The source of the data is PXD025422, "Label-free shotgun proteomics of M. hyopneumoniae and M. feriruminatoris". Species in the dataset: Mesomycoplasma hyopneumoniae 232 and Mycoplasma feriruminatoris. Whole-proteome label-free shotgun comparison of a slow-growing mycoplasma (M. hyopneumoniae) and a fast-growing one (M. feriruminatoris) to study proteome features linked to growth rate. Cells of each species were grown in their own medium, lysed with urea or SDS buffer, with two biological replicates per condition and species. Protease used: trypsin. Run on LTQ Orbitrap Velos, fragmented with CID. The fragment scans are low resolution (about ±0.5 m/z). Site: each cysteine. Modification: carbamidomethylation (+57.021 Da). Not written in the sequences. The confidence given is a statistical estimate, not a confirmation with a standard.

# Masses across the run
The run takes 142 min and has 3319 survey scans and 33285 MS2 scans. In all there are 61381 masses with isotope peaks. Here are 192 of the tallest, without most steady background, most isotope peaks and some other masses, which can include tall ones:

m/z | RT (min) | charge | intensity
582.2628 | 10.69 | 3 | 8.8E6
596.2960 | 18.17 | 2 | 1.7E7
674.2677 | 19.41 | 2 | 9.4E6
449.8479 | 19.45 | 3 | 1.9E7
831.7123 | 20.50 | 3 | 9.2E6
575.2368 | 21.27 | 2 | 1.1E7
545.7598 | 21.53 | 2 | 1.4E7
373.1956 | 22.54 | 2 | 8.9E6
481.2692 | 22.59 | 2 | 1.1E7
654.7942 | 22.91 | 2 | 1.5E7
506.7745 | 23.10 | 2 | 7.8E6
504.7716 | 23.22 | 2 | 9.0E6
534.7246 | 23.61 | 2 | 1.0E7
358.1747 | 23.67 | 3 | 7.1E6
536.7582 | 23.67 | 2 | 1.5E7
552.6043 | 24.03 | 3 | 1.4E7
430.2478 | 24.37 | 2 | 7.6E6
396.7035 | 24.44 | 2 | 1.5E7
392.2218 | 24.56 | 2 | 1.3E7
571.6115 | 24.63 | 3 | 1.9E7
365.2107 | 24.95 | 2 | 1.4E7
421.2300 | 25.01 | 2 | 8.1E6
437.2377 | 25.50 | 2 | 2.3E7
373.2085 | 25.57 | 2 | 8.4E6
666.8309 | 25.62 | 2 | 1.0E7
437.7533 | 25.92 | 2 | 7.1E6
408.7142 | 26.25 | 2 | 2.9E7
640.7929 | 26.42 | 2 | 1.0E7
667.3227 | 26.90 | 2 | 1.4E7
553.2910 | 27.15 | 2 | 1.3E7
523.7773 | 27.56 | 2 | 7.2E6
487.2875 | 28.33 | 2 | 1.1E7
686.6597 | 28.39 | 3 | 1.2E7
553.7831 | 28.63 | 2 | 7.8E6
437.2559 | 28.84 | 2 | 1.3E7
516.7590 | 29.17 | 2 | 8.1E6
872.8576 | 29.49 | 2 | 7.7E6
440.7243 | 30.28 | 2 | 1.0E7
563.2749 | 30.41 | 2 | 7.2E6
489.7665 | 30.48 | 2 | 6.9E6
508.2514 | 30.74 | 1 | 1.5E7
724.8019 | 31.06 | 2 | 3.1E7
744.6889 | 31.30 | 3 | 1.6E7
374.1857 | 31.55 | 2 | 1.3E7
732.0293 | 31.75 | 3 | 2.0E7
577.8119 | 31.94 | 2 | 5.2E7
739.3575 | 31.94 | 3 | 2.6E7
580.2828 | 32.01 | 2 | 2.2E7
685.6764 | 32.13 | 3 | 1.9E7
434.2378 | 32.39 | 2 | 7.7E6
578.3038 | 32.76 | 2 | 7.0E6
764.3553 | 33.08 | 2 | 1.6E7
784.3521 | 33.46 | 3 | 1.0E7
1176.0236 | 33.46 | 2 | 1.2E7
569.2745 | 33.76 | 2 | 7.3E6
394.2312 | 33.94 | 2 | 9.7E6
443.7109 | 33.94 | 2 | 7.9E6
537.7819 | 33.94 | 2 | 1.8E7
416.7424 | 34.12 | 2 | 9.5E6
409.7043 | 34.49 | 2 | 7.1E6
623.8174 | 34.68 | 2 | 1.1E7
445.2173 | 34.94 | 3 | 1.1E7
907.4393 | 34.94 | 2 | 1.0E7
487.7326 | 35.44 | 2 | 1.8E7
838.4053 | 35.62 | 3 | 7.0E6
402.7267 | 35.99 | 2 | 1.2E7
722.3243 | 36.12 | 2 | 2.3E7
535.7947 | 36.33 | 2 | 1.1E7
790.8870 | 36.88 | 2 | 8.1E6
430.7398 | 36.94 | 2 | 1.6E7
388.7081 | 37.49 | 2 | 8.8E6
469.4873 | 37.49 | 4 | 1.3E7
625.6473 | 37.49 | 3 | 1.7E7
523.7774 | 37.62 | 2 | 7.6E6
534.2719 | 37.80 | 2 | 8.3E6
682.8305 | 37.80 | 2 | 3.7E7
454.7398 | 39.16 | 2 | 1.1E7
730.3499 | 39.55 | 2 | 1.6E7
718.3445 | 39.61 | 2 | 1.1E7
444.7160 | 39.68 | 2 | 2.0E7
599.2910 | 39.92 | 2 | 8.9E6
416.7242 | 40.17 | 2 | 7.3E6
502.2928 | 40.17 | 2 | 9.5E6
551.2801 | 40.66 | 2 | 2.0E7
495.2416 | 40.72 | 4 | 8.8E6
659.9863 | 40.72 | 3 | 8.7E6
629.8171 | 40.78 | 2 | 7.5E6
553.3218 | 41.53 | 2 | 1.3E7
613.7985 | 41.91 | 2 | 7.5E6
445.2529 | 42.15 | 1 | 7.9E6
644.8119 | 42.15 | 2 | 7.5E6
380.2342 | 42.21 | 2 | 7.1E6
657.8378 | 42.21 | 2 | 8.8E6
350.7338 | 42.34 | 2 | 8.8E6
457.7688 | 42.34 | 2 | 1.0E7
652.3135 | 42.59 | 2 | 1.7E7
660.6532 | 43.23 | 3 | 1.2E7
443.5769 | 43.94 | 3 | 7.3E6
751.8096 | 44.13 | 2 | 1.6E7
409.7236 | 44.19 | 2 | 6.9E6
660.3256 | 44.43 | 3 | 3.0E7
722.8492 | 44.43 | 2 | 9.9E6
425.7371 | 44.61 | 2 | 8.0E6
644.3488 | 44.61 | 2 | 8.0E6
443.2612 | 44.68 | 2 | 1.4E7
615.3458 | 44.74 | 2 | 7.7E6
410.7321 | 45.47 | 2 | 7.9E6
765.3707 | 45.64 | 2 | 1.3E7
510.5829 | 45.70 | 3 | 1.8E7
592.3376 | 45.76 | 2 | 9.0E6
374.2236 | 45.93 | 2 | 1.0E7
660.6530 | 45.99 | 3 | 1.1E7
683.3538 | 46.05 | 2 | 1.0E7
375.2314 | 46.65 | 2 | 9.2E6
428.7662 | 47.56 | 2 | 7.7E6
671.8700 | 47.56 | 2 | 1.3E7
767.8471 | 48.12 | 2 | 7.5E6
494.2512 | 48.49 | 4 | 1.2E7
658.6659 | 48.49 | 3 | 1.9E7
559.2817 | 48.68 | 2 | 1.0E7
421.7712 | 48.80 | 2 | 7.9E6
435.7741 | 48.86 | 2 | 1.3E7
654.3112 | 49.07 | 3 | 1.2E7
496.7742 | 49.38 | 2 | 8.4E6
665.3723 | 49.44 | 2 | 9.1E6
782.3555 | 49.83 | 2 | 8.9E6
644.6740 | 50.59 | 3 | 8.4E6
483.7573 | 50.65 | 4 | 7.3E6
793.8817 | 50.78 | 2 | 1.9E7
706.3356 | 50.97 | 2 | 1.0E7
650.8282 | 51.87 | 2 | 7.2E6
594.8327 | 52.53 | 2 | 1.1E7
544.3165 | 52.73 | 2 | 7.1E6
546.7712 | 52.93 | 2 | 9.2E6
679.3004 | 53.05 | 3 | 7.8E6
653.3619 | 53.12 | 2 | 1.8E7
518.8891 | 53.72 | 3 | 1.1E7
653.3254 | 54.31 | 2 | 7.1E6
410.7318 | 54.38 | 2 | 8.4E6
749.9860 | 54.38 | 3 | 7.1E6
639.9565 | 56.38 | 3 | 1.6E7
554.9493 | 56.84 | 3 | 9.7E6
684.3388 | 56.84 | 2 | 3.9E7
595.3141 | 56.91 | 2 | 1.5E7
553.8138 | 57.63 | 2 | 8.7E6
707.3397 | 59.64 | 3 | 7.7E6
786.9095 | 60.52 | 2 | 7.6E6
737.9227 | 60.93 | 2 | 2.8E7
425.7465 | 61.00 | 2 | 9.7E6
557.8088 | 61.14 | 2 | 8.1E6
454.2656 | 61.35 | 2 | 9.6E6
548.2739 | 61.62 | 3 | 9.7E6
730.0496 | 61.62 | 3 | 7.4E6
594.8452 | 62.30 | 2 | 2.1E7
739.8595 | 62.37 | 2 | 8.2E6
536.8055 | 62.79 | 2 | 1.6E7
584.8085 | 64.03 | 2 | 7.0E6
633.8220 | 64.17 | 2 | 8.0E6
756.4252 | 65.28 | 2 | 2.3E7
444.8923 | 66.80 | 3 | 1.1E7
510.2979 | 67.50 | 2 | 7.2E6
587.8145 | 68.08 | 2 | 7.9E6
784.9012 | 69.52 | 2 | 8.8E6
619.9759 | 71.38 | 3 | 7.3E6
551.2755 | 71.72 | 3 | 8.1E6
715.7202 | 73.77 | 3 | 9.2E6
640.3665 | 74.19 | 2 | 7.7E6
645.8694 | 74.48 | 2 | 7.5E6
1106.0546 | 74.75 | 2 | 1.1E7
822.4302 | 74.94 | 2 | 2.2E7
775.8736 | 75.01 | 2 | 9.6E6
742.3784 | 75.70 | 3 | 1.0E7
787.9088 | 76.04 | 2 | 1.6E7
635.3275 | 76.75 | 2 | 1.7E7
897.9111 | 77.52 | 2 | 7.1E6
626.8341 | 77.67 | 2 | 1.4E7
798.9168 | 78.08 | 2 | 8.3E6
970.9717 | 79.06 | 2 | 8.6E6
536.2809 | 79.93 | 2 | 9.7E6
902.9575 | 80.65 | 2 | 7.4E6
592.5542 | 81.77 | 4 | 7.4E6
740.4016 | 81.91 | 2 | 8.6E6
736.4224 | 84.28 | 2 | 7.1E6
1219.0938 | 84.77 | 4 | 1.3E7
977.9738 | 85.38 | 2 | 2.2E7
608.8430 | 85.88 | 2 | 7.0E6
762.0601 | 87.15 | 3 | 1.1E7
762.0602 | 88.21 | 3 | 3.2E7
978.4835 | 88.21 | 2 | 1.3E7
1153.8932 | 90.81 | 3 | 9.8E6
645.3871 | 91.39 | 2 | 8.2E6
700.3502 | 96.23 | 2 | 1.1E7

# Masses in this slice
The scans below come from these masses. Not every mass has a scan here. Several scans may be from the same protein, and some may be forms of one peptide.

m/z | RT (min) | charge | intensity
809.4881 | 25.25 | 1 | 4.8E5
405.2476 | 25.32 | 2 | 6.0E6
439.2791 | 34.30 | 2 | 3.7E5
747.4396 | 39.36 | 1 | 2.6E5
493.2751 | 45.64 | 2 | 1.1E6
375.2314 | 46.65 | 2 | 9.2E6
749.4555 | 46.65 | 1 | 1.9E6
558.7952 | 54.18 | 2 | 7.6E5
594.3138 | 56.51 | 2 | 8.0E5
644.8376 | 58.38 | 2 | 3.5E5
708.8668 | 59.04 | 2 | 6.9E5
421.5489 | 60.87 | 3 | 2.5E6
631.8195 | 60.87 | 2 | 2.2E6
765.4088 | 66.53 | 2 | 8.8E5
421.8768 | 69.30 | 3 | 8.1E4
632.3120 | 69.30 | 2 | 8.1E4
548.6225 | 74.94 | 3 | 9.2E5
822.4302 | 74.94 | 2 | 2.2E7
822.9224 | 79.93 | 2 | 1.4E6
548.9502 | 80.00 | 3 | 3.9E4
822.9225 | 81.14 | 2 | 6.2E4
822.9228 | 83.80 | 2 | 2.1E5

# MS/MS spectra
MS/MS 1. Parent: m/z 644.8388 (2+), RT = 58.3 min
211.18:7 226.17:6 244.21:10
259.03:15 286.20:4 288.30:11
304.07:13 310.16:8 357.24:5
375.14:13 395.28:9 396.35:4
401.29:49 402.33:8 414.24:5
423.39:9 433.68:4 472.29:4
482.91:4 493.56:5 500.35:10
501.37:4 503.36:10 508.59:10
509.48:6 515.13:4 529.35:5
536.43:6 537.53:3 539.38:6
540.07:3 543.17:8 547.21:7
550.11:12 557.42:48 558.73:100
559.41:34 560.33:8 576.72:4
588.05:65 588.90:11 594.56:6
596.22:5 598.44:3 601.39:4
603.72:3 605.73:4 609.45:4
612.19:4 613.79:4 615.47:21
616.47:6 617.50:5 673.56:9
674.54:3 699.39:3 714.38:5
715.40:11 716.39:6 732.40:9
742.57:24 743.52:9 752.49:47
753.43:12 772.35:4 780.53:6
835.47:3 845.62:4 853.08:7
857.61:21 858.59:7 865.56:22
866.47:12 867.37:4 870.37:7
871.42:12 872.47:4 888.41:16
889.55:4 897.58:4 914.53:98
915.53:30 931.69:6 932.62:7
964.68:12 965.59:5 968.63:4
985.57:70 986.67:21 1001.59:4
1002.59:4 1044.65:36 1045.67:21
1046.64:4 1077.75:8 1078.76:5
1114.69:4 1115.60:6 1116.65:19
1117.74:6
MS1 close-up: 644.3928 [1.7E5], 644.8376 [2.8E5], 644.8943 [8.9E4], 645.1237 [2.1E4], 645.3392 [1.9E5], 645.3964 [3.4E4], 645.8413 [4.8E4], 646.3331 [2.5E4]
Proposed sequence: TAMAGDNAGVLLR, high, 99%
Protein: Elongation factor Tu (tuf, Q600B6, Mesomycoplasma hyopneumoniae)
Peak assignments:
b3-H2O 286.20
y2 288.30
b3 304.07
b4-H2O 357.24
b4 375.14
y3 401.29
y3 iso1 402.33
b5-H2O 414.24
y4 500.35
y4 iso1 501.37
y5-H2O 539.38
b6 547.21
y5 557.42
y11++ 558.73
b8-H2O 714.38
b8 732.40
y7 742.57
y7 iso1 743.52
b9-NH3 772.35
y8 857.61
y8 iso1 858.59
b10-H2O 870.37
b10-NH3 871.42
b10-NH3 iso1 872.47
b10 888.41
b10 iso1 889.55
y9-NH3 897.58
y9 914.53
y9 iso1 915.53
y10-NH3 968.63
y10 985.57
y10 iso1 986.67
b11 1001.59
b12 1114.69
y11 1116.65
y11 iso1 1117.74

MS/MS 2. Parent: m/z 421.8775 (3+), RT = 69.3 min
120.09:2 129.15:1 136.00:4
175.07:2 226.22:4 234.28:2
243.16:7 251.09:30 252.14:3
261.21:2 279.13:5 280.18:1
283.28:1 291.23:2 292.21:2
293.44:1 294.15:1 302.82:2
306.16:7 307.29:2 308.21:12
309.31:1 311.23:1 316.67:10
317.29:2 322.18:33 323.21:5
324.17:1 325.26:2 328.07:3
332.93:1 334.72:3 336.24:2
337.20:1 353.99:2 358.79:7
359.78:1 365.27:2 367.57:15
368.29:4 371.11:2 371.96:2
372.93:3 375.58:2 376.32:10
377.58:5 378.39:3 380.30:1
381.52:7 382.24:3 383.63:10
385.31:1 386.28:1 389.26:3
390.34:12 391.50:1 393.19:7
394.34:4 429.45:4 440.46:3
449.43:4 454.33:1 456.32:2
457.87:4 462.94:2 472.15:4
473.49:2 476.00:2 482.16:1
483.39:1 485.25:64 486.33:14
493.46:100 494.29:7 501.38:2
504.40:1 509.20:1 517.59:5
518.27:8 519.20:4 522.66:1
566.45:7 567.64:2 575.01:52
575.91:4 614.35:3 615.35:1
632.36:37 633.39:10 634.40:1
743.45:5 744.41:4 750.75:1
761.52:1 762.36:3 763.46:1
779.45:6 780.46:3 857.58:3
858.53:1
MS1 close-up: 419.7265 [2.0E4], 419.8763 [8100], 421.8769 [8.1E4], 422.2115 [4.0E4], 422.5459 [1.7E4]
Proposed sequence: N[Deamidated]YKPQFYFR, fairly high, 95%
Protein: Elongation factor Tu (tuf, Q600B6, Mesomycoplasma hyopneumoniae)
Peak assignments:
y1 175.07
a2 251.09
b2 279.13
y4++ or b5++ 316.67
y2 322.18
y8+++ 383.63
b3-H2O 389.26
b6++ 390.34
y3 485.25
y3 iso1 486.33
y7++ 493.46
y8++ 575.01
y4 or b5 632.36
b6 779.45
b6 iso1 780.46
y6 857.58
y6 iso1 858.53

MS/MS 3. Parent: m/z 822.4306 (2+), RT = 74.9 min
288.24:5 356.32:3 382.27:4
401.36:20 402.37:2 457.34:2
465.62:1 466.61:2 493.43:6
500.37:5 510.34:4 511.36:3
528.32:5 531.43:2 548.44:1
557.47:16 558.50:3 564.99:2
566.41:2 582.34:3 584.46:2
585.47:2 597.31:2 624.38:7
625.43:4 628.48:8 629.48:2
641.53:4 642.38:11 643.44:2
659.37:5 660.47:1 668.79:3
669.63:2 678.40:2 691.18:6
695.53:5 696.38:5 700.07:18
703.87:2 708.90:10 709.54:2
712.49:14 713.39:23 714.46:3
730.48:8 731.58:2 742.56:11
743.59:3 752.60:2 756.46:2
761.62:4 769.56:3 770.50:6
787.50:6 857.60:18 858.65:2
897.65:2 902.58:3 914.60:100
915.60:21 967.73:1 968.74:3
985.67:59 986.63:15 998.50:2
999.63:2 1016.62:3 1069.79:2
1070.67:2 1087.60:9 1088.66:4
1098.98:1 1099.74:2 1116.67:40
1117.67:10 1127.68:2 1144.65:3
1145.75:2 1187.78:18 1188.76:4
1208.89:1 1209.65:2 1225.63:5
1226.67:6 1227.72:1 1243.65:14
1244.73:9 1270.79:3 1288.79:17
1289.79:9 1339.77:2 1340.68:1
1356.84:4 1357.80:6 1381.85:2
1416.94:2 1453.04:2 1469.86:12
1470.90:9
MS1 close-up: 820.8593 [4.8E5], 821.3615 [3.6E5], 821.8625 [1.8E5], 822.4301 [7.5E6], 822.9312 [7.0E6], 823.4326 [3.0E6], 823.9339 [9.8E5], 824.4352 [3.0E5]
Against scan 1, the neutral mass is about 355.18 Da heavier. Recurring here: scan 1's y2, y3, y5, y7, y8, y9, y10 and y11. Moved by the same mass: that scan's b3 to 659.37 (b6 here), b4 to 730.48 (b7 here), b6 to 902.58 (b9 here), b8 to 1087.60 (b11 here), b10 to 1243.65 (b13 here).
Proposed sequence: NLQTAMAGDNAGVLLR, high, 99%
Protein: Elongation factor Tu (tuf, Q600B6, Mesomycoplasma hyopneumoniae)
Peak assignments:
y2 288.24
b3 356.32
y3 401.36
y3 iso1 402.37
y10++ 493.43
b5-H2O 510.34
b5 528.32
y5 557.47
y5 iso1 558.50
y6 628.48
y6 iso1 629.48
b6-H2O 641.53
b6-NH3 642.38
b6-NH3 iso1 643.44
b6 659.37
b6 iso1 660.47
y14-H2O++ 700.07
y14++ 708.90
b7-H2O 712.49
b7-NH3 713.39
b7-NH3 iso1 714.46
b7 730.48
b7 iso1 731.58
y7 742.56
y7 iso1 743.59
b8-H2O 769.56
b8-NH3 770.50
b8 787.50
y8 857.60
y8 iso1 858.65
b9 902.58
y9 914.60
y9 iso1 915.60
y10 985.67
y10 iso1 986.63
b10 1016.62
b11 1087.60
b11 iso1 1088.66
y11-NH3 1099.74
y11 1116.67
y11 iso1 1117.67
b12 1144.65
b12 iso1 1145.75
y12 1187.78
y12 iso1 1188.76
b13-H2O 1225.63
b13-NH3 1226.67
b13-NH3 iso1 1227.72
b13 1243.65
b13 iso1 1244.73
y13-H2O 1270.79
y13 1288.79
y13 iso1 1289.79
b14 1356.84
y14 1416.94
b15 1469.86
b15 iso1 1470.90

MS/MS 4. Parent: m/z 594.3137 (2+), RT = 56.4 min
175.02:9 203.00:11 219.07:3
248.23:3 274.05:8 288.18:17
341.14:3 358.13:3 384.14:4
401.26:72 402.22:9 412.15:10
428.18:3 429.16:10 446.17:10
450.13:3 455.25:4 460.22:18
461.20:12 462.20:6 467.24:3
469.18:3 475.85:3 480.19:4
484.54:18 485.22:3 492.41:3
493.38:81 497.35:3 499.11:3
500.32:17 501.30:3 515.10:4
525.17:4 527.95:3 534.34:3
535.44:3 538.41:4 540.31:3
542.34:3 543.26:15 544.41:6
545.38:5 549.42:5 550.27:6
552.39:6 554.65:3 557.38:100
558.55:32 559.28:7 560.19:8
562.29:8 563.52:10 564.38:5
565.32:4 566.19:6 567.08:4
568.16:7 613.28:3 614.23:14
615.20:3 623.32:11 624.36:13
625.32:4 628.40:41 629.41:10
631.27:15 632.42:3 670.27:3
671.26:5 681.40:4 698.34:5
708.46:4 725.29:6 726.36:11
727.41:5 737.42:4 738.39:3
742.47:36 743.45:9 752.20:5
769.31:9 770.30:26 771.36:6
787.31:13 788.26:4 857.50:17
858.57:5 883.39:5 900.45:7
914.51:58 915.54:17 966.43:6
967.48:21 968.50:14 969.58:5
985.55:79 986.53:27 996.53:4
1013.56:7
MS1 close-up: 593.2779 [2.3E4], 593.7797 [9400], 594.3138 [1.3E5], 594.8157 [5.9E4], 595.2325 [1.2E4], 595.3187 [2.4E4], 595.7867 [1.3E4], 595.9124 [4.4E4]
Compared with scan 1, the neutral mass is about 101.05 Da lighter. The peaks in common include that scan's y2, y3, y4, y5, y7, y8, y9 and y10. Moved by the same mass: scan 1's b3 to 203.00 (b2 here), b4 to 274.05 (b3 here), b6 to 446.17 (b5 here), b8 to 631.27 (b7 here), b10 to 787.31 (b9 here).
Proposed sequence: AMAGDNAGVLLR, high, 99%
Protein: Elongation factor Tu (tuf, Q600B6, Mesomycoplasma hyopneumoniae)
Peak assignments:
y1 or a2 175.02
b2 203.00
b3 274.05
y2 288.18
y3 401.26
y3 iso1 402.22
b5-H2O 428.18
y8++ or b5-NH3 429.16
b5 446.17
y10++ 493.38
y4 500.32
y4 iso1 501.30
y5-NH3 540.31
b6-NH3 543.26
b6-NH3 iso1 544.41
y5 557.38
y5 iso1 558.55
b6 560.19
b7-H2O 613.28
b7-NH3 614.23
b7-NH3 iso1 615.20
y6 628.40
y6 iso1 629.41
b7 631.27
b7 iso1 632.42
b8-H2O 670.27
b8-NH3 671.26
y7 742.47
y7 iso1 743.45
b9-H2O 769.31
b9-NH3 770.30
b9-NH3 iso1 771.36
b9 787.31
b9 iso1 788.26
y8 857.50
y8 iso1 858.57
b10-NH3 883.39
b10 900.45
y9 914.51
y9 iso1 915.54
y10 985.55
y10 iso1 986.53
b11-NH3 996.53
b11 1013.56

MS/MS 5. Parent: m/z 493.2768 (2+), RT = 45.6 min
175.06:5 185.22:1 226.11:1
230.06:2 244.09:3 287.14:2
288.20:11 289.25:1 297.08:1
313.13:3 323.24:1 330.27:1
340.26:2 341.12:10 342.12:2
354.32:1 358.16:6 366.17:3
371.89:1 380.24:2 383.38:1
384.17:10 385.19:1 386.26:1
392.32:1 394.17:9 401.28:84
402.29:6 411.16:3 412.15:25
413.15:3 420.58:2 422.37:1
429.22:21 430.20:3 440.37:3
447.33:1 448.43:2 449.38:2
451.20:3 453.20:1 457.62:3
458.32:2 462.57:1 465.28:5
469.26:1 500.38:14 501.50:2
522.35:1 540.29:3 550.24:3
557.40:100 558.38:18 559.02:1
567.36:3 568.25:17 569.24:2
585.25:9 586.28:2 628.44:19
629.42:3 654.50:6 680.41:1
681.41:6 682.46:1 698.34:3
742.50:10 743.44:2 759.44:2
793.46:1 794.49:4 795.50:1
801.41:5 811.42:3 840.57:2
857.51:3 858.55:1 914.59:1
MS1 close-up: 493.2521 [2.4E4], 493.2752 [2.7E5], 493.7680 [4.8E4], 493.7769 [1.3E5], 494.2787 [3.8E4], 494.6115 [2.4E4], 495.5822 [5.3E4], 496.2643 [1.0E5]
Relative to scan 4, the neutral mass is about 202.07 Da lighter. Recurring here: that scan's y2, y3, y4, y5, y6, y7 and y8. Shifted by that mass: that scan's b5 to 244.09 (b3 here), b6 to 358.16 (b4 here), b7 to 429.22 (b5 here), b9 to 585.25 (b7 here), b10 to 698.34 (b8 here).
Proposed sequence: AGDNAGVLLR, high, 99%
Protein: Elongation factor Tu (tuf, Q600B6, Mesomycoplasma hyopneumoniae)
Peak assignments:
y1 175.06
b3 244.09
y2 288.20
b4-NH3 341.12
b4 358.16
y3 401.28
y3 iso1 402.29
b5-H2O 411.16
b5-NH3 412.15
b5-NH3 iso1 413.15
b5 429.22
b5 iso1 430.20
y4 500.38
y4 iso1 501.50
y5-NH3 540.29
y5 557.40
y5 iso1 558.38
b7-H2O 567.36
b7-NH3 568.25
b7-NH3 iso1 569.24
b7 585.25
b7 iso1 586.28
y6 628.44
y6 iso1 629.42
b8-NH3 681.41
b8-NH3 iso1 682.46
b8 698.34
y7 742.50
y7 iso1 743.44
b9-NH3 794.49
b9-NH3 iso1 795.50
b9 811.42
y8 857.51
y8 iso1 858.55

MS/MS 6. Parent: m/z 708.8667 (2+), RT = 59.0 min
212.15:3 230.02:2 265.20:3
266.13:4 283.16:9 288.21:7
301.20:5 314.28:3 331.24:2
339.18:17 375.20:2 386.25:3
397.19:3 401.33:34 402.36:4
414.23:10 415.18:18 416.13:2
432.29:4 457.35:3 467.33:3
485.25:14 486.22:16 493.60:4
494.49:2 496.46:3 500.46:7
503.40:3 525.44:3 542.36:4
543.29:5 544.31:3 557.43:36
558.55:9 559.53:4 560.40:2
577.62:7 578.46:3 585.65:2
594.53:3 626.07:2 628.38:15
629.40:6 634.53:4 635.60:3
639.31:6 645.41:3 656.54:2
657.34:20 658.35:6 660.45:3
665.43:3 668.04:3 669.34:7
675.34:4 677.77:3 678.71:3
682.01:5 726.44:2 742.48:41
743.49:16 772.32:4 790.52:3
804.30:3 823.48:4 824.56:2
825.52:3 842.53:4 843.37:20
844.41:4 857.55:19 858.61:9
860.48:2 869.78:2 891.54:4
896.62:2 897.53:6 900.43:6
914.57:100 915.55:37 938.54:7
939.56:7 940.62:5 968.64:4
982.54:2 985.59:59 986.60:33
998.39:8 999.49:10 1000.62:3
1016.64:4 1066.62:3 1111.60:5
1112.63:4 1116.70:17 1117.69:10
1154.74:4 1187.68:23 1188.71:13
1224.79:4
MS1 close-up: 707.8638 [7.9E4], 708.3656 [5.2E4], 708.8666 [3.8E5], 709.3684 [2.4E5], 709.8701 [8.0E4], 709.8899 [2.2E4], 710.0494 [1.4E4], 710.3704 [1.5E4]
Against scan 1, the neutral mass is about 128.06 Da heavier. Recurring here: scan 1's y3, y4, y5, y7, y8, y9, y10 and y11. Moved by the same mass: that scan's b3 to 432.29 (b4 here), b4 to 503.40 (b5 here), b6 to 675.34 (b7 here), b8 to 860.48 (b9 here).
Proposed sequence: QTAMAGDNAGVLLR, high, 99%
Protein: Elongation factor Tu (tuf, Q600B6, Mesomycoplasma hyopneumoniae)
Peak assignments:
b2-H2O 212.15
b3-H2O 283.16
y2 288.21
b3 301.20
y3 401.33
y3 iso1 402.36
b4-H2O 414.23
b4-NH3 415.18
b4-NH3 iso1 416.13
b4 432.29
b5-H2O 485.25
b5-NH3 486.22
y4 500.46
b5 503.40
b6-H2O 542.36
b6-NH3 543.29
b6-NH3 iso1 544.31
y5 557.43
y5 iso1 558.55
y6 628.38
y6 iso1 629.40
b7-H2O 657.34
b7 675.34
y7 742.48
y7 iso1 743.49
b8-NH3 772.32
b9-NH3 843.37
b9-NH3 iso1 844.41
y8 857.55
y8 iso1 858.61
b9 860.48
y9-H2O 896.62
y9-NH3 897.53
b10-NH3 900.43
y9 914.57
y9 iso1 915.55
y10 985.59
y10 iso1 986.60
b11-H2O 998.39
b11-NH3 999.49
b11-NH3 iso1 1000.62
b12-H2O 1111.60
y11 1116.70
y11 iso1 1117.69
y12 1187.68
y12 iso1 1188.71

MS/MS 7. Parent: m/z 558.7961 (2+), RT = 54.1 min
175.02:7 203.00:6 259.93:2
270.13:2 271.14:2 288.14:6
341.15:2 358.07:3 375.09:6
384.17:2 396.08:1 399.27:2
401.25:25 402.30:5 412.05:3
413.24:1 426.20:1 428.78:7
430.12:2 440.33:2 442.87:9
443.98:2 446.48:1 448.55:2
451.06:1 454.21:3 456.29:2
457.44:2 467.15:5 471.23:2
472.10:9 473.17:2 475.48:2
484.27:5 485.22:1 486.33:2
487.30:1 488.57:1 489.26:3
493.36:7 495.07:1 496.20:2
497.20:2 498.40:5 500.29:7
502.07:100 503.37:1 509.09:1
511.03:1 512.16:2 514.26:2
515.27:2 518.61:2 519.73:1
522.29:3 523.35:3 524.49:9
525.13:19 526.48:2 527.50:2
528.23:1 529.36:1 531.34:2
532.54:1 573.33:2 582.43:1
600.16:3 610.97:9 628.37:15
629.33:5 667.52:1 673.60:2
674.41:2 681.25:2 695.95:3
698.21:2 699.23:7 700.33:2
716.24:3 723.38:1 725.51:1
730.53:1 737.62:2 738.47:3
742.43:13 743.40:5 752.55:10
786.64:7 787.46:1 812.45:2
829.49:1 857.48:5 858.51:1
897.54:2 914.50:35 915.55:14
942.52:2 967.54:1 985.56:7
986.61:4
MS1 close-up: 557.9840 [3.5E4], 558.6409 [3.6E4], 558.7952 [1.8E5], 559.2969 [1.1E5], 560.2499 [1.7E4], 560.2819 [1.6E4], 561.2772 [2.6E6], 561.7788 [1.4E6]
Compared with scan 4, this peptide measures about 71.04 Da lighter. Recurring here: scan 4's y3, y4, y6, y7, y8, y9, y10 and y10++. Shifted by that mass: that scan's b3 to 203.00 (b2 here), b5 to 375.09 (b4 here), b6 to 489.26 (b5 here), b9 to 716.24 (b8 here), b11 to 942.52 (b10 here).
Proposed sequence: MAGDNAGVLLR, high, 98%
Protein: Elongation factor Tu (tuf, Q600B6, Mesomycoplasma hyopneumoniae)
Peak assignments:
b2 203.00
y2 288.14
b4 375.09
y3 401.25
y3 iso1 402.30
b5-NH3 472.10
b5-NH3 iso1 473.17
b5 489.26
y10++ 493.36
y4 500.29
b7-NH3 600.16
y6 628.37
y6 iso1 629.33
b8-NH3 699.23
b8-NH3 iso1 700.33
b8 716.24
y7 742.43
y7 iso1 743.40
y8 857.48
y8 iso1 858.51
y9 914.50
y9 iso1 915.55
b10 942.52
y10 985.56
y10 iso1 986.61

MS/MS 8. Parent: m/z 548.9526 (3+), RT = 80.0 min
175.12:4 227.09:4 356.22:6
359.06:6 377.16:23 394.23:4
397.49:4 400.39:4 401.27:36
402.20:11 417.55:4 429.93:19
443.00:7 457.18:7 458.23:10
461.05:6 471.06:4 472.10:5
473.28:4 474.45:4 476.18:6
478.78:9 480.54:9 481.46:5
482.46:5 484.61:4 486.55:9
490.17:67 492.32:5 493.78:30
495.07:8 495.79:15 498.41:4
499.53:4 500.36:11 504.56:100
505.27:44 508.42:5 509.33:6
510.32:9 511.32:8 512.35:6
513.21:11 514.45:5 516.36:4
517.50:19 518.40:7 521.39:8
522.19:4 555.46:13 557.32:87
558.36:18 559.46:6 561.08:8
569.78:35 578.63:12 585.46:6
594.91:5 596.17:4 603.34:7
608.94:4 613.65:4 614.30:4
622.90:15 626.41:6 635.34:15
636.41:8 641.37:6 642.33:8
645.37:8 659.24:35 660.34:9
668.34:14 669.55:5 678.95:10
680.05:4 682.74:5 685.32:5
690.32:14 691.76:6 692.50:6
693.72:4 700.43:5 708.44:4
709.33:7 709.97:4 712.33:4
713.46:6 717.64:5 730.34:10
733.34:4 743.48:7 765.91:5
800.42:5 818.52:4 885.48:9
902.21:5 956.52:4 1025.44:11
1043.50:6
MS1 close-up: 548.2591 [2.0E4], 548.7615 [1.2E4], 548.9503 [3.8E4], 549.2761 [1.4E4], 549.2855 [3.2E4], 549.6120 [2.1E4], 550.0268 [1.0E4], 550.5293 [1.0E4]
Compared with scan 3, this peptide measures about 0.99 Da heavier. Shared peaks include scan 3's b3, b6, b7, y3, y5, y10++ and y14++.
Proposed sequence: NLQTAMAGDN[Deamidated]AGVLLR, high, 98%
Protein: Elongation factor Tu (tuf, Q600B6, Mesomycoplasma hyopneumoniae)
Peak assignments:
y1 175.12
b3 356.22
y3 401.27
y3 iso1 402.20
y8++ 429.93
b4 457.18
y9++ 458.23
y10++ 493.78
y4 500.36
b5-H2O 510.32
y5 557.32
y5 iso1 558.36
y12++ 594.91
b13++ 622.90
b6-NH3 642.33
y13++ 645.37
b6 659.24
b6 iso1 660.34
y14++ 709.33
b7-H2O 712.33
b7 730.34
y7 743.48
y15++ 765.91

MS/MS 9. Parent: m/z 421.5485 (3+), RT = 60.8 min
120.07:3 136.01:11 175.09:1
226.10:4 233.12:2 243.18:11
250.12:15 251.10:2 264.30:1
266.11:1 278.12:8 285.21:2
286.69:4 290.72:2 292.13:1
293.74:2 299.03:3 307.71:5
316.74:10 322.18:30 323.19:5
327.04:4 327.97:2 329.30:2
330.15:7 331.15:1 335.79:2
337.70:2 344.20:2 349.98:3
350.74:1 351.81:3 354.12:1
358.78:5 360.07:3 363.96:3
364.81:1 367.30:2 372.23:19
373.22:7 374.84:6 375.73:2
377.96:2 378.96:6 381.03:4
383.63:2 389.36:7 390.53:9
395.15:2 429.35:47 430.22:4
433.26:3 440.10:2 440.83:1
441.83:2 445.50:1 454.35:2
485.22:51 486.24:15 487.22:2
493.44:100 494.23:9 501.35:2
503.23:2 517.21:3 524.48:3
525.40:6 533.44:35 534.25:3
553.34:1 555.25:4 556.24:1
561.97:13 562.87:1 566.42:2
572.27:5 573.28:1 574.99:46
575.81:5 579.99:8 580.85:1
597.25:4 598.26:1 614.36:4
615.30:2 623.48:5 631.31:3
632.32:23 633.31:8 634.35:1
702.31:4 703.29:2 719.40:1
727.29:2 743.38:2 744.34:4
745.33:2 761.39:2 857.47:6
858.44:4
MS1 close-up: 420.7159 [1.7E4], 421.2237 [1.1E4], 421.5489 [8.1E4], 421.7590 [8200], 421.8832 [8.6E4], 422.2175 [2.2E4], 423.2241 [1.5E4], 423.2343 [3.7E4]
Relative to scan 2, the neutral mass is about 0.99 Da lighter. Shared peaks include scan 2's y2, y3, y6, y7++ and y8++.
Proposed sequence: NYKPQFYFR, high, 99%
Protein: Elongation factor Tu (tuf, Q600B6, Mesomycoplasma hyopneumoniae)
Peak assignments:
immonium F 120.07
immonium Y 136.01
y3++ or b4-H2O++ 243.18
a2 250.12
b2 278.12
y2 322.18
y6++ 429.35
y3 485.22
y3 iso1 486.24
y7++ 493.44
y8++ 574.99
b5 631.31
y4 632.32
y4 iso1 633.31
y6 857.47
y6 iso1 858.44

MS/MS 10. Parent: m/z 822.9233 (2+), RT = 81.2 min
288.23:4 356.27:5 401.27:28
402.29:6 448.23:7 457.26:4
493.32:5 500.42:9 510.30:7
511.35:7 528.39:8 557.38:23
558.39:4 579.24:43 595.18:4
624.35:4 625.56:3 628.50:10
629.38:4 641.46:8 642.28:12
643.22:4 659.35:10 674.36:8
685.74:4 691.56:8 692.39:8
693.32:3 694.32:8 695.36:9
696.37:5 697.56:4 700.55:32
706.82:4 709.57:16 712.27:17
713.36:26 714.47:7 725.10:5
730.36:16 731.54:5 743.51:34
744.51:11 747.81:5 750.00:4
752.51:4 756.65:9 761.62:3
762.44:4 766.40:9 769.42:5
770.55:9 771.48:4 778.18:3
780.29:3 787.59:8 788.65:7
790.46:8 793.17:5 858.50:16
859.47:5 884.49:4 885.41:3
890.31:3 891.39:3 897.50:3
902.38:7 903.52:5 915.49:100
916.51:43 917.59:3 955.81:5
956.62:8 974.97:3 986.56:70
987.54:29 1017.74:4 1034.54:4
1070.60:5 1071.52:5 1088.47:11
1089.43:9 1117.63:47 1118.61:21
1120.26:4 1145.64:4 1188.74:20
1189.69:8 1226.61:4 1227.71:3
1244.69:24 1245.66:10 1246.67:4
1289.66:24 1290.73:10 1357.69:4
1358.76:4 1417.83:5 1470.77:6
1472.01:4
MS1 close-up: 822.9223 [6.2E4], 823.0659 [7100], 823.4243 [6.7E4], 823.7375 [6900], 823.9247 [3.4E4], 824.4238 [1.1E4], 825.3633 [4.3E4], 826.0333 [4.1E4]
The same neutral mass as scan 8, in a different charge state. Recurring here: that scan's b6, b7, y3, y4, y5, y7, y14++ and y15++.
Proposed sequence: NLQTAMAGDN[Deamidated]AGVLLR, high, 98%
Protein: Elongation factor Tu (tuf, Q600B6, Mesomycoplasma hyopneumoniae)
Peak assignments:
y2 288.23
b3 356.27
y3 401.27
y3 iso1 402.29
b4 457.26
y4 500.42
b5-H2O 510.30
b5 528.39
y5 557.38
y5 iso1 558.39
y6 628.50
y6 iso1 629.38
b6-H2O 641.46
b6-NH3 642.28
b6-NH3 iso1 643.22
b6 659.35
y14-H2O++ 700.55
y14++ 709.57
b7-H2O 712.27
b7-NH3 713.36
b7-NH3 iso1 714.47
b7 730.36
b7 iso1 731.54
y7 743.51
y7 iso1 744.51
y15++ 766.40
b8-H2O 769.42
y8 858.50
y8 iso1 859.47
b9-H2O 884.49
y9-H2O 897.50
b9 902.38
b9 iso1 903.52
y9 915.49
y9 iso1 916.51
y10 986.56
y10 iso1 987.54
b11-NH3 1071.52
b11 1088.47
b11 iso1 1089.43
y11 1117.63
y11 iso1 1118.61
b12 1145.64
y12 1188.74
y12 iso1 1189.69
b13-H2O 1226.61
b13-H2O iso1 1227.71
b13 1244.69
b13 iso1 1245.66
y13 1289.66
y13 iso1 1290.73
b14 1357.69
b14 iso1 1358.76
y14 1417.83
b15 1470.77

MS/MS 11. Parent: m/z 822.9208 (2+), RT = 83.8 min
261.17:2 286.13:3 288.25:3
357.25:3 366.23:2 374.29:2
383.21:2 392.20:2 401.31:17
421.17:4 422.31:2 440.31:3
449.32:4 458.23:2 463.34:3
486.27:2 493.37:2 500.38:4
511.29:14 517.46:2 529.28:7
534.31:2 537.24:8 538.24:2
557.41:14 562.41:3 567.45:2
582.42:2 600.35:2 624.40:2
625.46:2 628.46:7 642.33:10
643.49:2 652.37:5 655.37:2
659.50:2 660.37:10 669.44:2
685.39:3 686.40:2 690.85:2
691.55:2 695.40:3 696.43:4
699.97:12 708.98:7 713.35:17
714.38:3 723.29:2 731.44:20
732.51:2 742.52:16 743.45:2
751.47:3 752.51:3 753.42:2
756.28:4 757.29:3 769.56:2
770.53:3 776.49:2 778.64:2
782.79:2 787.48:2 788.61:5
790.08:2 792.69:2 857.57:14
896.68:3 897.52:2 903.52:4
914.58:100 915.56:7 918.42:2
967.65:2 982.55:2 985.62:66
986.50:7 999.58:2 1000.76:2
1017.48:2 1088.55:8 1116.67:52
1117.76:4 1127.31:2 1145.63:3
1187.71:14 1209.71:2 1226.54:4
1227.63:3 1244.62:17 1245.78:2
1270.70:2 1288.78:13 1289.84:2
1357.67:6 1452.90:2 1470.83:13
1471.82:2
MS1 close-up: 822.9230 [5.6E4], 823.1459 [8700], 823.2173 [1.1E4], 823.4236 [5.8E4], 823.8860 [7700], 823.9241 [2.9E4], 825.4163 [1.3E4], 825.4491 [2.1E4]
The same precursor as scan 10, but 3 min later. A modification may sit on another residue here, which would move the fragments between the two sites. The peaks in common include scan 10's b13, b14, b15, y2, y3, y4, y5 and y6.
Proposed sequence: N[Deamidated]LQTAMAGDNAGVLLR, high, 99%
Protein: Elongation factor Tu (tuf, Q600B6, Mesomycoplasma hyopneumoniae)
Peak assignments:
y2 288.25
b3 357.25
y3 401.31
b4-H2O 440.31
b4 458.23
y4 500.38
b5-H2O 511.29
b5 529.28
y5 557.41
y6 628.46
b6-H2O 642.33
b6 660.37
y14-H2O++ 699.97
y14++ 708.98
b7-H2O 713.35
b7 731.44
b7 iso1 732.51
y7 742.52
y7 iso1 743.45
b8-H2O 770.53
y8 857.57
b9 903.52
y9 914.58
y9 iso1 915.56
y10-H2O 967.65
y10 985.62
y10 iso1 986.50
b10 1017.48
b11 1088.55
y11 1116.67
y11 iso1 1117.76
b12 1145.63
y12 1187.71
b13-H2O 1226.54
b13 1244.62
b13 iso1 1245.78
y13 1288.78
y13 iso1 1289.84
b14 1357.67
b15-H2O 1452.90
b15 1470.83
b15 iso1 1471.82

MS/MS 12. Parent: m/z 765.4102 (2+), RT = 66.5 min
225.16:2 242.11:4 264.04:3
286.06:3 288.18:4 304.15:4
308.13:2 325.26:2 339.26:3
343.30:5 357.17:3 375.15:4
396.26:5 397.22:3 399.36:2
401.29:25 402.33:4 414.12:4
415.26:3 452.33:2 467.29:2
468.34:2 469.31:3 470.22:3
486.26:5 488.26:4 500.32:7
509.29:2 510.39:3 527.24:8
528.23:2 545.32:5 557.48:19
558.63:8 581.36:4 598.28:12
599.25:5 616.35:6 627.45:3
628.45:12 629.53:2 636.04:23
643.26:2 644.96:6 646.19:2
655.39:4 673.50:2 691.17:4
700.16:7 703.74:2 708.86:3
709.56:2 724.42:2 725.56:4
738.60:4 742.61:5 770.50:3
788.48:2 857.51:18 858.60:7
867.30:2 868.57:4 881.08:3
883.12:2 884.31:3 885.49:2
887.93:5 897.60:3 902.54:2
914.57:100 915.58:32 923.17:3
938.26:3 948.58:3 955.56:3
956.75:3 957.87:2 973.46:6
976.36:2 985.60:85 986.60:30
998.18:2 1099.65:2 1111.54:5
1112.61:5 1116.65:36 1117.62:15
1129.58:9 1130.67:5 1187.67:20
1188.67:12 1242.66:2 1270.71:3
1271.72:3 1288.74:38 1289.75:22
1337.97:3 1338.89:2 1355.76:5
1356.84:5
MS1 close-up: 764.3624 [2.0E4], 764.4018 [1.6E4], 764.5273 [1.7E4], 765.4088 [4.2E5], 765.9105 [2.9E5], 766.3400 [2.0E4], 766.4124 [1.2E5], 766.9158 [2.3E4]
Compared with scan 6, this peptide measures about 113.09 Da heavier. Shared peaks include that scan's y4, y5, y6, y8, y9, y10, y11 and y12. Moved by the same mass: that scan's b4 to 545.32 (b5 here), b5 to 616.35 (b6 here), b7 to 788.48 (b8 here), b9 to 973.46 (b10 here).
Proposed sequence: LQTAMAGDNAGVLLR, high, 99%
Protein: Elongation factor Tu (tuf, Q600B6, Mesomycoplasma hyopneumoniae)
Peak assignments:
b2-NH3 225.16
b2 242.11
y2 288.18
b3-H2O 325.26
b3 343.30
b4-H2O 396.26
y3 401.29
y3 iso1 402.33
y4 500.32
b5-H2O 527.24
b5 545.32
y5 557.48
y5 iso1 558.63
b6-H2O 598.28
b6 616.35
y6 628.45
y6 iso1 629.53
y13-H2O++ 636.04
b7-H2O 655.39
b7 673.50
b8 788.48
y8 857.51
y8 iso1 858.60
b9 902.54
y9 914.57
y9 iso1 915.58
b10-H2O 955.56
b10 973.46
y10 985.60
y10 iso1 986.60
b12-H2O 1111.54
y11 1116.65
y11 iso1 1117.62
b12 1129.58
b12 iso1 1130.67
y12 1187.67
y12 iso1 1188.67
b13 1242.66
y13-H2O 1270.71
y13-NH3 1271.72
y13 1288.74
y13 iso1 1289.75
b14 1355.76

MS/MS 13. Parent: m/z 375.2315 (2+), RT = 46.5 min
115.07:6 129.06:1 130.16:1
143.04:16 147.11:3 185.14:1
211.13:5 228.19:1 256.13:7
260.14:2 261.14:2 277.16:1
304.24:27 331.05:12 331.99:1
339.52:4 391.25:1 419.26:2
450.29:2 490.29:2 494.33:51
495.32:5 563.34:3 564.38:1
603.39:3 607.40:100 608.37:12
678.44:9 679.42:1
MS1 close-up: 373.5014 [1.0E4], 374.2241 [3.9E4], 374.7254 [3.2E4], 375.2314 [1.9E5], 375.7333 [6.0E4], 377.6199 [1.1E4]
Proposed sequence: AAIYALK, high, 99%
Protein: Elongation factor Tu (tuf, Q600B6, Mesomycoplasma hyopneumoniae)
Peak assignments:
a2 115.07
b2 143.04
y1 147.11
a3 228.19
b3 256.13
y2 260.14
y5++ 304.24
b4 419.26
b5 490.29
y4 494.33
y4 iso1 495.32
b6 603.39
y5 607.40
y5 iso1 608.37
y6 678.44
y6 iso1 679.42

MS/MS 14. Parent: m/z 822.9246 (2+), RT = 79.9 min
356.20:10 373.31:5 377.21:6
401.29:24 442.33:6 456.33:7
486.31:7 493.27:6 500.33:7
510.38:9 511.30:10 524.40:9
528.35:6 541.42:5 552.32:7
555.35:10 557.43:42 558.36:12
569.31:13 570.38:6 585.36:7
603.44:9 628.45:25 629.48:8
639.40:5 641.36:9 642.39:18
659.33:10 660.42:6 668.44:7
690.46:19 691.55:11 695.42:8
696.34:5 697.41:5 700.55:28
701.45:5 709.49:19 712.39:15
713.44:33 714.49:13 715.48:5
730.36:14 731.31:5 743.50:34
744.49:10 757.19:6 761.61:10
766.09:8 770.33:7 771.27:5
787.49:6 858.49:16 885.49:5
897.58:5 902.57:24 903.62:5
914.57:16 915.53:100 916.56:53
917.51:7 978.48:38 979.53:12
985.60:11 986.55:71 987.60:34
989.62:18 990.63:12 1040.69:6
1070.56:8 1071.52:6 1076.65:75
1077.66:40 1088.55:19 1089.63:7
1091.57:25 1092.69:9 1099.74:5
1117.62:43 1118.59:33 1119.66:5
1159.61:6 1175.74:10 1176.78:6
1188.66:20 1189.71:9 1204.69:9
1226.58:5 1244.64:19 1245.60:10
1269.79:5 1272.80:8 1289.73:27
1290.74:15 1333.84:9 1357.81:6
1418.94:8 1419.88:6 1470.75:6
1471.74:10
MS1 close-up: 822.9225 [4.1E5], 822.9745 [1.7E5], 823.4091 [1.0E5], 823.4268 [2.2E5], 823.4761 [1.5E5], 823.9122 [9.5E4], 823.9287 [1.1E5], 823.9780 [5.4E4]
Same neutral mass as scan 8, in a different charge state and at about the same time. The peaks in common include that scan's b3, b6, b7, y3, y5, y7, y14++ and y15++.
Proposed sequence: NLQTAMAGDN[Deamidated]AGVLLR, fairly high, 95%
Protein: Elongation factor Tu (tuf, Q600B6, Mesomycoplasma hyopneumoniae)
Peak assignments:
b3 356.20
y3 401.29
b5-H2O 510.38
b5-NH3 511.30
b5 528.35
y5 557.43
y5 iso1 558.36
y6 628.45
y6 iso1 629.48
b6-H2O 641.36
b6-NH3 642.39
b6 659.33
y14++ 709.49
b7-H2O 712.39
b7-NH3 713.44
b7-NH3 iso1 714.49
b7 730.36
b7 iso1 731.31
y7 743.50
y7 iso1 744.49
y15++ 766.09
b8-NH3 770.33
b8 787.49
y8 858.49
b9-NH3 885.49
y9-H2O 897.58
b9 902.57
b9 iso1 903.62
y9 915.53
y9 iso1 916.56
y10 986.55
y10 iso1 987.60
b11-H2O 1070.56
b11 1088.55
b11 iso1 1089.63
y11 1117.62
y11 iso1 1118.59
y12 1188.66
y12 iso1 1189.71
b13-H2O 1226.58
b13 1244.64
b13 iso1 1245.60
y13 1289.73
y13 iso1 1290.74
b14 1357.81
b15 1470.75

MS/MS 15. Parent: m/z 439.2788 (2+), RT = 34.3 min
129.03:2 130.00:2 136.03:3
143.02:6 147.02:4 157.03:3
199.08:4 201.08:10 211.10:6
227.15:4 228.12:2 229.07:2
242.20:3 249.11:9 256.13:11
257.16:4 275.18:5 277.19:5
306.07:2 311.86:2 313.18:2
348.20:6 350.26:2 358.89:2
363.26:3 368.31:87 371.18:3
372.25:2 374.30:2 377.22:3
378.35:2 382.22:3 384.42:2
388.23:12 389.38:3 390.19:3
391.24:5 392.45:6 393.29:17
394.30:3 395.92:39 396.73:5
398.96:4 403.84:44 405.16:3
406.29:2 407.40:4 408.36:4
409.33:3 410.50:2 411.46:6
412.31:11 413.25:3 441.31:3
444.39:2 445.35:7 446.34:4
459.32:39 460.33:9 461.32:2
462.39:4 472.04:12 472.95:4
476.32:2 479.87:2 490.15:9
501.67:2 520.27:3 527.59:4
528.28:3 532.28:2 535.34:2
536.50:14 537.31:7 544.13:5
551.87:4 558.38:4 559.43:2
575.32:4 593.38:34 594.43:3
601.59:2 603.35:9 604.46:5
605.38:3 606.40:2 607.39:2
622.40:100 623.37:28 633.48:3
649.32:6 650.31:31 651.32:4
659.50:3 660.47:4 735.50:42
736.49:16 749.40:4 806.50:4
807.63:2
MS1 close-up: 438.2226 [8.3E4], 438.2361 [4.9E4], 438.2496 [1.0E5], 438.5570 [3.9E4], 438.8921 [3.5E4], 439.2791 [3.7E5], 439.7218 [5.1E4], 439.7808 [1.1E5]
Relative to scan 13, the neutral mass is about 128.09 Da heavier. Recurring here: scan 13's b2, b3, b5, b6 and y1. Moved by the same mass, divided by the ion's charge: scan 13's y2 to 388.23 (y3 here), y4 to 622.40 (y5 here), y5 to 735.50 (y6 here), y5++ to 368.31 (y6++ here), y6 to 806.50 (y7 here).
Proposed sequence: AAIYALKK, high, 99%
Protein: Elongation factor Tu (tuf, Q600B6, Mesomycoplasma hyopneumoniae)
Peak assignments:
immonium Y 136.03
b2 143.02
y1 147.02
b3 256.13
y2 275.18
y6++ 368.31
y3 388.23
y3 iso1 389.38
y7++ 403.84
y4 459.32
y4 iso1 460.33
b5 490.15
b6 603.35
y5 622.40
y5 iso1 623.37
y6 735.50
y6 iso1 736.49
y7 806.50
y7 iso1 807.63

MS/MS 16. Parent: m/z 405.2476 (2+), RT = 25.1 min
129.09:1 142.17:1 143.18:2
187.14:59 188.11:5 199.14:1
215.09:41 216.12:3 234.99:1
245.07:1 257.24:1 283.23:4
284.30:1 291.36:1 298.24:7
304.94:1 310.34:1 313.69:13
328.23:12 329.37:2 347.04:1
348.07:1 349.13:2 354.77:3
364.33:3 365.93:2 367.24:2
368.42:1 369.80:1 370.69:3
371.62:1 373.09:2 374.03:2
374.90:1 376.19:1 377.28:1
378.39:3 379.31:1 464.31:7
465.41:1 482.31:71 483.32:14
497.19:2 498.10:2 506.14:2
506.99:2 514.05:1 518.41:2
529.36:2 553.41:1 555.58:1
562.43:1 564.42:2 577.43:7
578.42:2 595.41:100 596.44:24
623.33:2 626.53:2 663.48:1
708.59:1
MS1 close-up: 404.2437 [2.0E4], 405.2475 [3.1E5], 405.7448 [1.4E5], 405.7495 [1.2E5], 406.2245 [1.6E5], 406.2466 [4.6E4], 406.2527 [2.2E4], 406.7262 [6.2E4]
Proposed sequence: TIIPHTK, fairly high, 95%
Protein: Elongation factor Tu (tuf, Q600B6, Mesomycoplasma hyopneumoniae)
Peak assignments:
a2 187.14
b2 215.09
y5++ 298.24
b3 328.23
y6++ 354.77
y3-H2O 367.24
y4-H2O 464.31
y4-H2O iso1 465.41
y4 482.31
y4 iso1 483.32
y5-H2O 577.43
y5 595.41
y5 iso1 596.44

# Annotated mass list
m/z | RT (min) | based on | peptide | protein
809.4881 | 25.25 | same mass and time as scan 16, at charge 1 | TIIPHTK | tuf
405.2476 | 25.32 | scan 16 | TIIPHTK | tuf
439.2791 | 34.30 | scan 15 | AAIYALKK | tuf
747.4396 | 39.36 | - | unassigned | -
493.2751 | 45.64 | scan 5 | AGDNAGVLLR | tuf
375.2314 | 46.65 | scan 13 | AAIYALK | tuf
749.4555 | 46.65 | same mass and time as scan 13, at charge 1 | AAIYALK | tuf
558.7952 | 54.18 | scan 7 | MAGDNAGVLLR | tuf
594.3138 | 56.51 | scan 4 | AMAGDNAGVLLR | tuf
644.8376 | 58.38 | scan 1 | TAMAGDNAGVLLR | tuf
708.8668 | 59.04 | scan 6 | QTAMAGDNAGVLLR | tuf
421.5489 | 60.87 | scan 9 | NYKPQFYFR | tuf
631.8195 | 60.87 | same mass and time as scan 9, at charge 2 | NYKPQFYFR | tuf
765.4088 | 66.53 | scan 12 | LQTAMAGDNAGVLLR | tuf
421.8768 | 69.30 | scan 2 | N[Deamidated]YKPQFYFR | tuf
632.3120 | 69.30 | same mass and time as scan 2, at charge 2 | N[Deamidated]YKPQFYFR | tuf
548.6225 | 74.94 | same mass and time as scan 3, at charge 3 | NLQTAMAGDNAGVLLR | tuf
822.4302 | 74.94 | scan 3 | NLQTAMAGDNAGVLLR | tuf
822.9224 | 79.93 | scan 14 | NLQTAMAGDN[Deamidated]AGVLLR | tuf
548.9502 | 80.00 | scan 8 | NLQTAMAGDN[Deamidated]AGVLLR | tuf
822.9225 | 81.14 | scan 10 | NLQTAMAGDN[Deamidated]AGVLLR | tuf
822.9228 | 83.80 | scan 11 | N[Deamidated]LQTAMAGDNAGVLLR | tuf

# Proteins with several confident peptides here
- Scans 1, 2, 3, 4, 5, 6, 7, 8, 9, 10, 11, 12, 13, 14, 15 and 16: 11 peptides of Elongation factor Tu (tuf, Q600B6, Mesomycoplasma hyopneumoniae). These scans cover residues 273-288, 306-312, 315-322 and 334-342 of its 402 residues.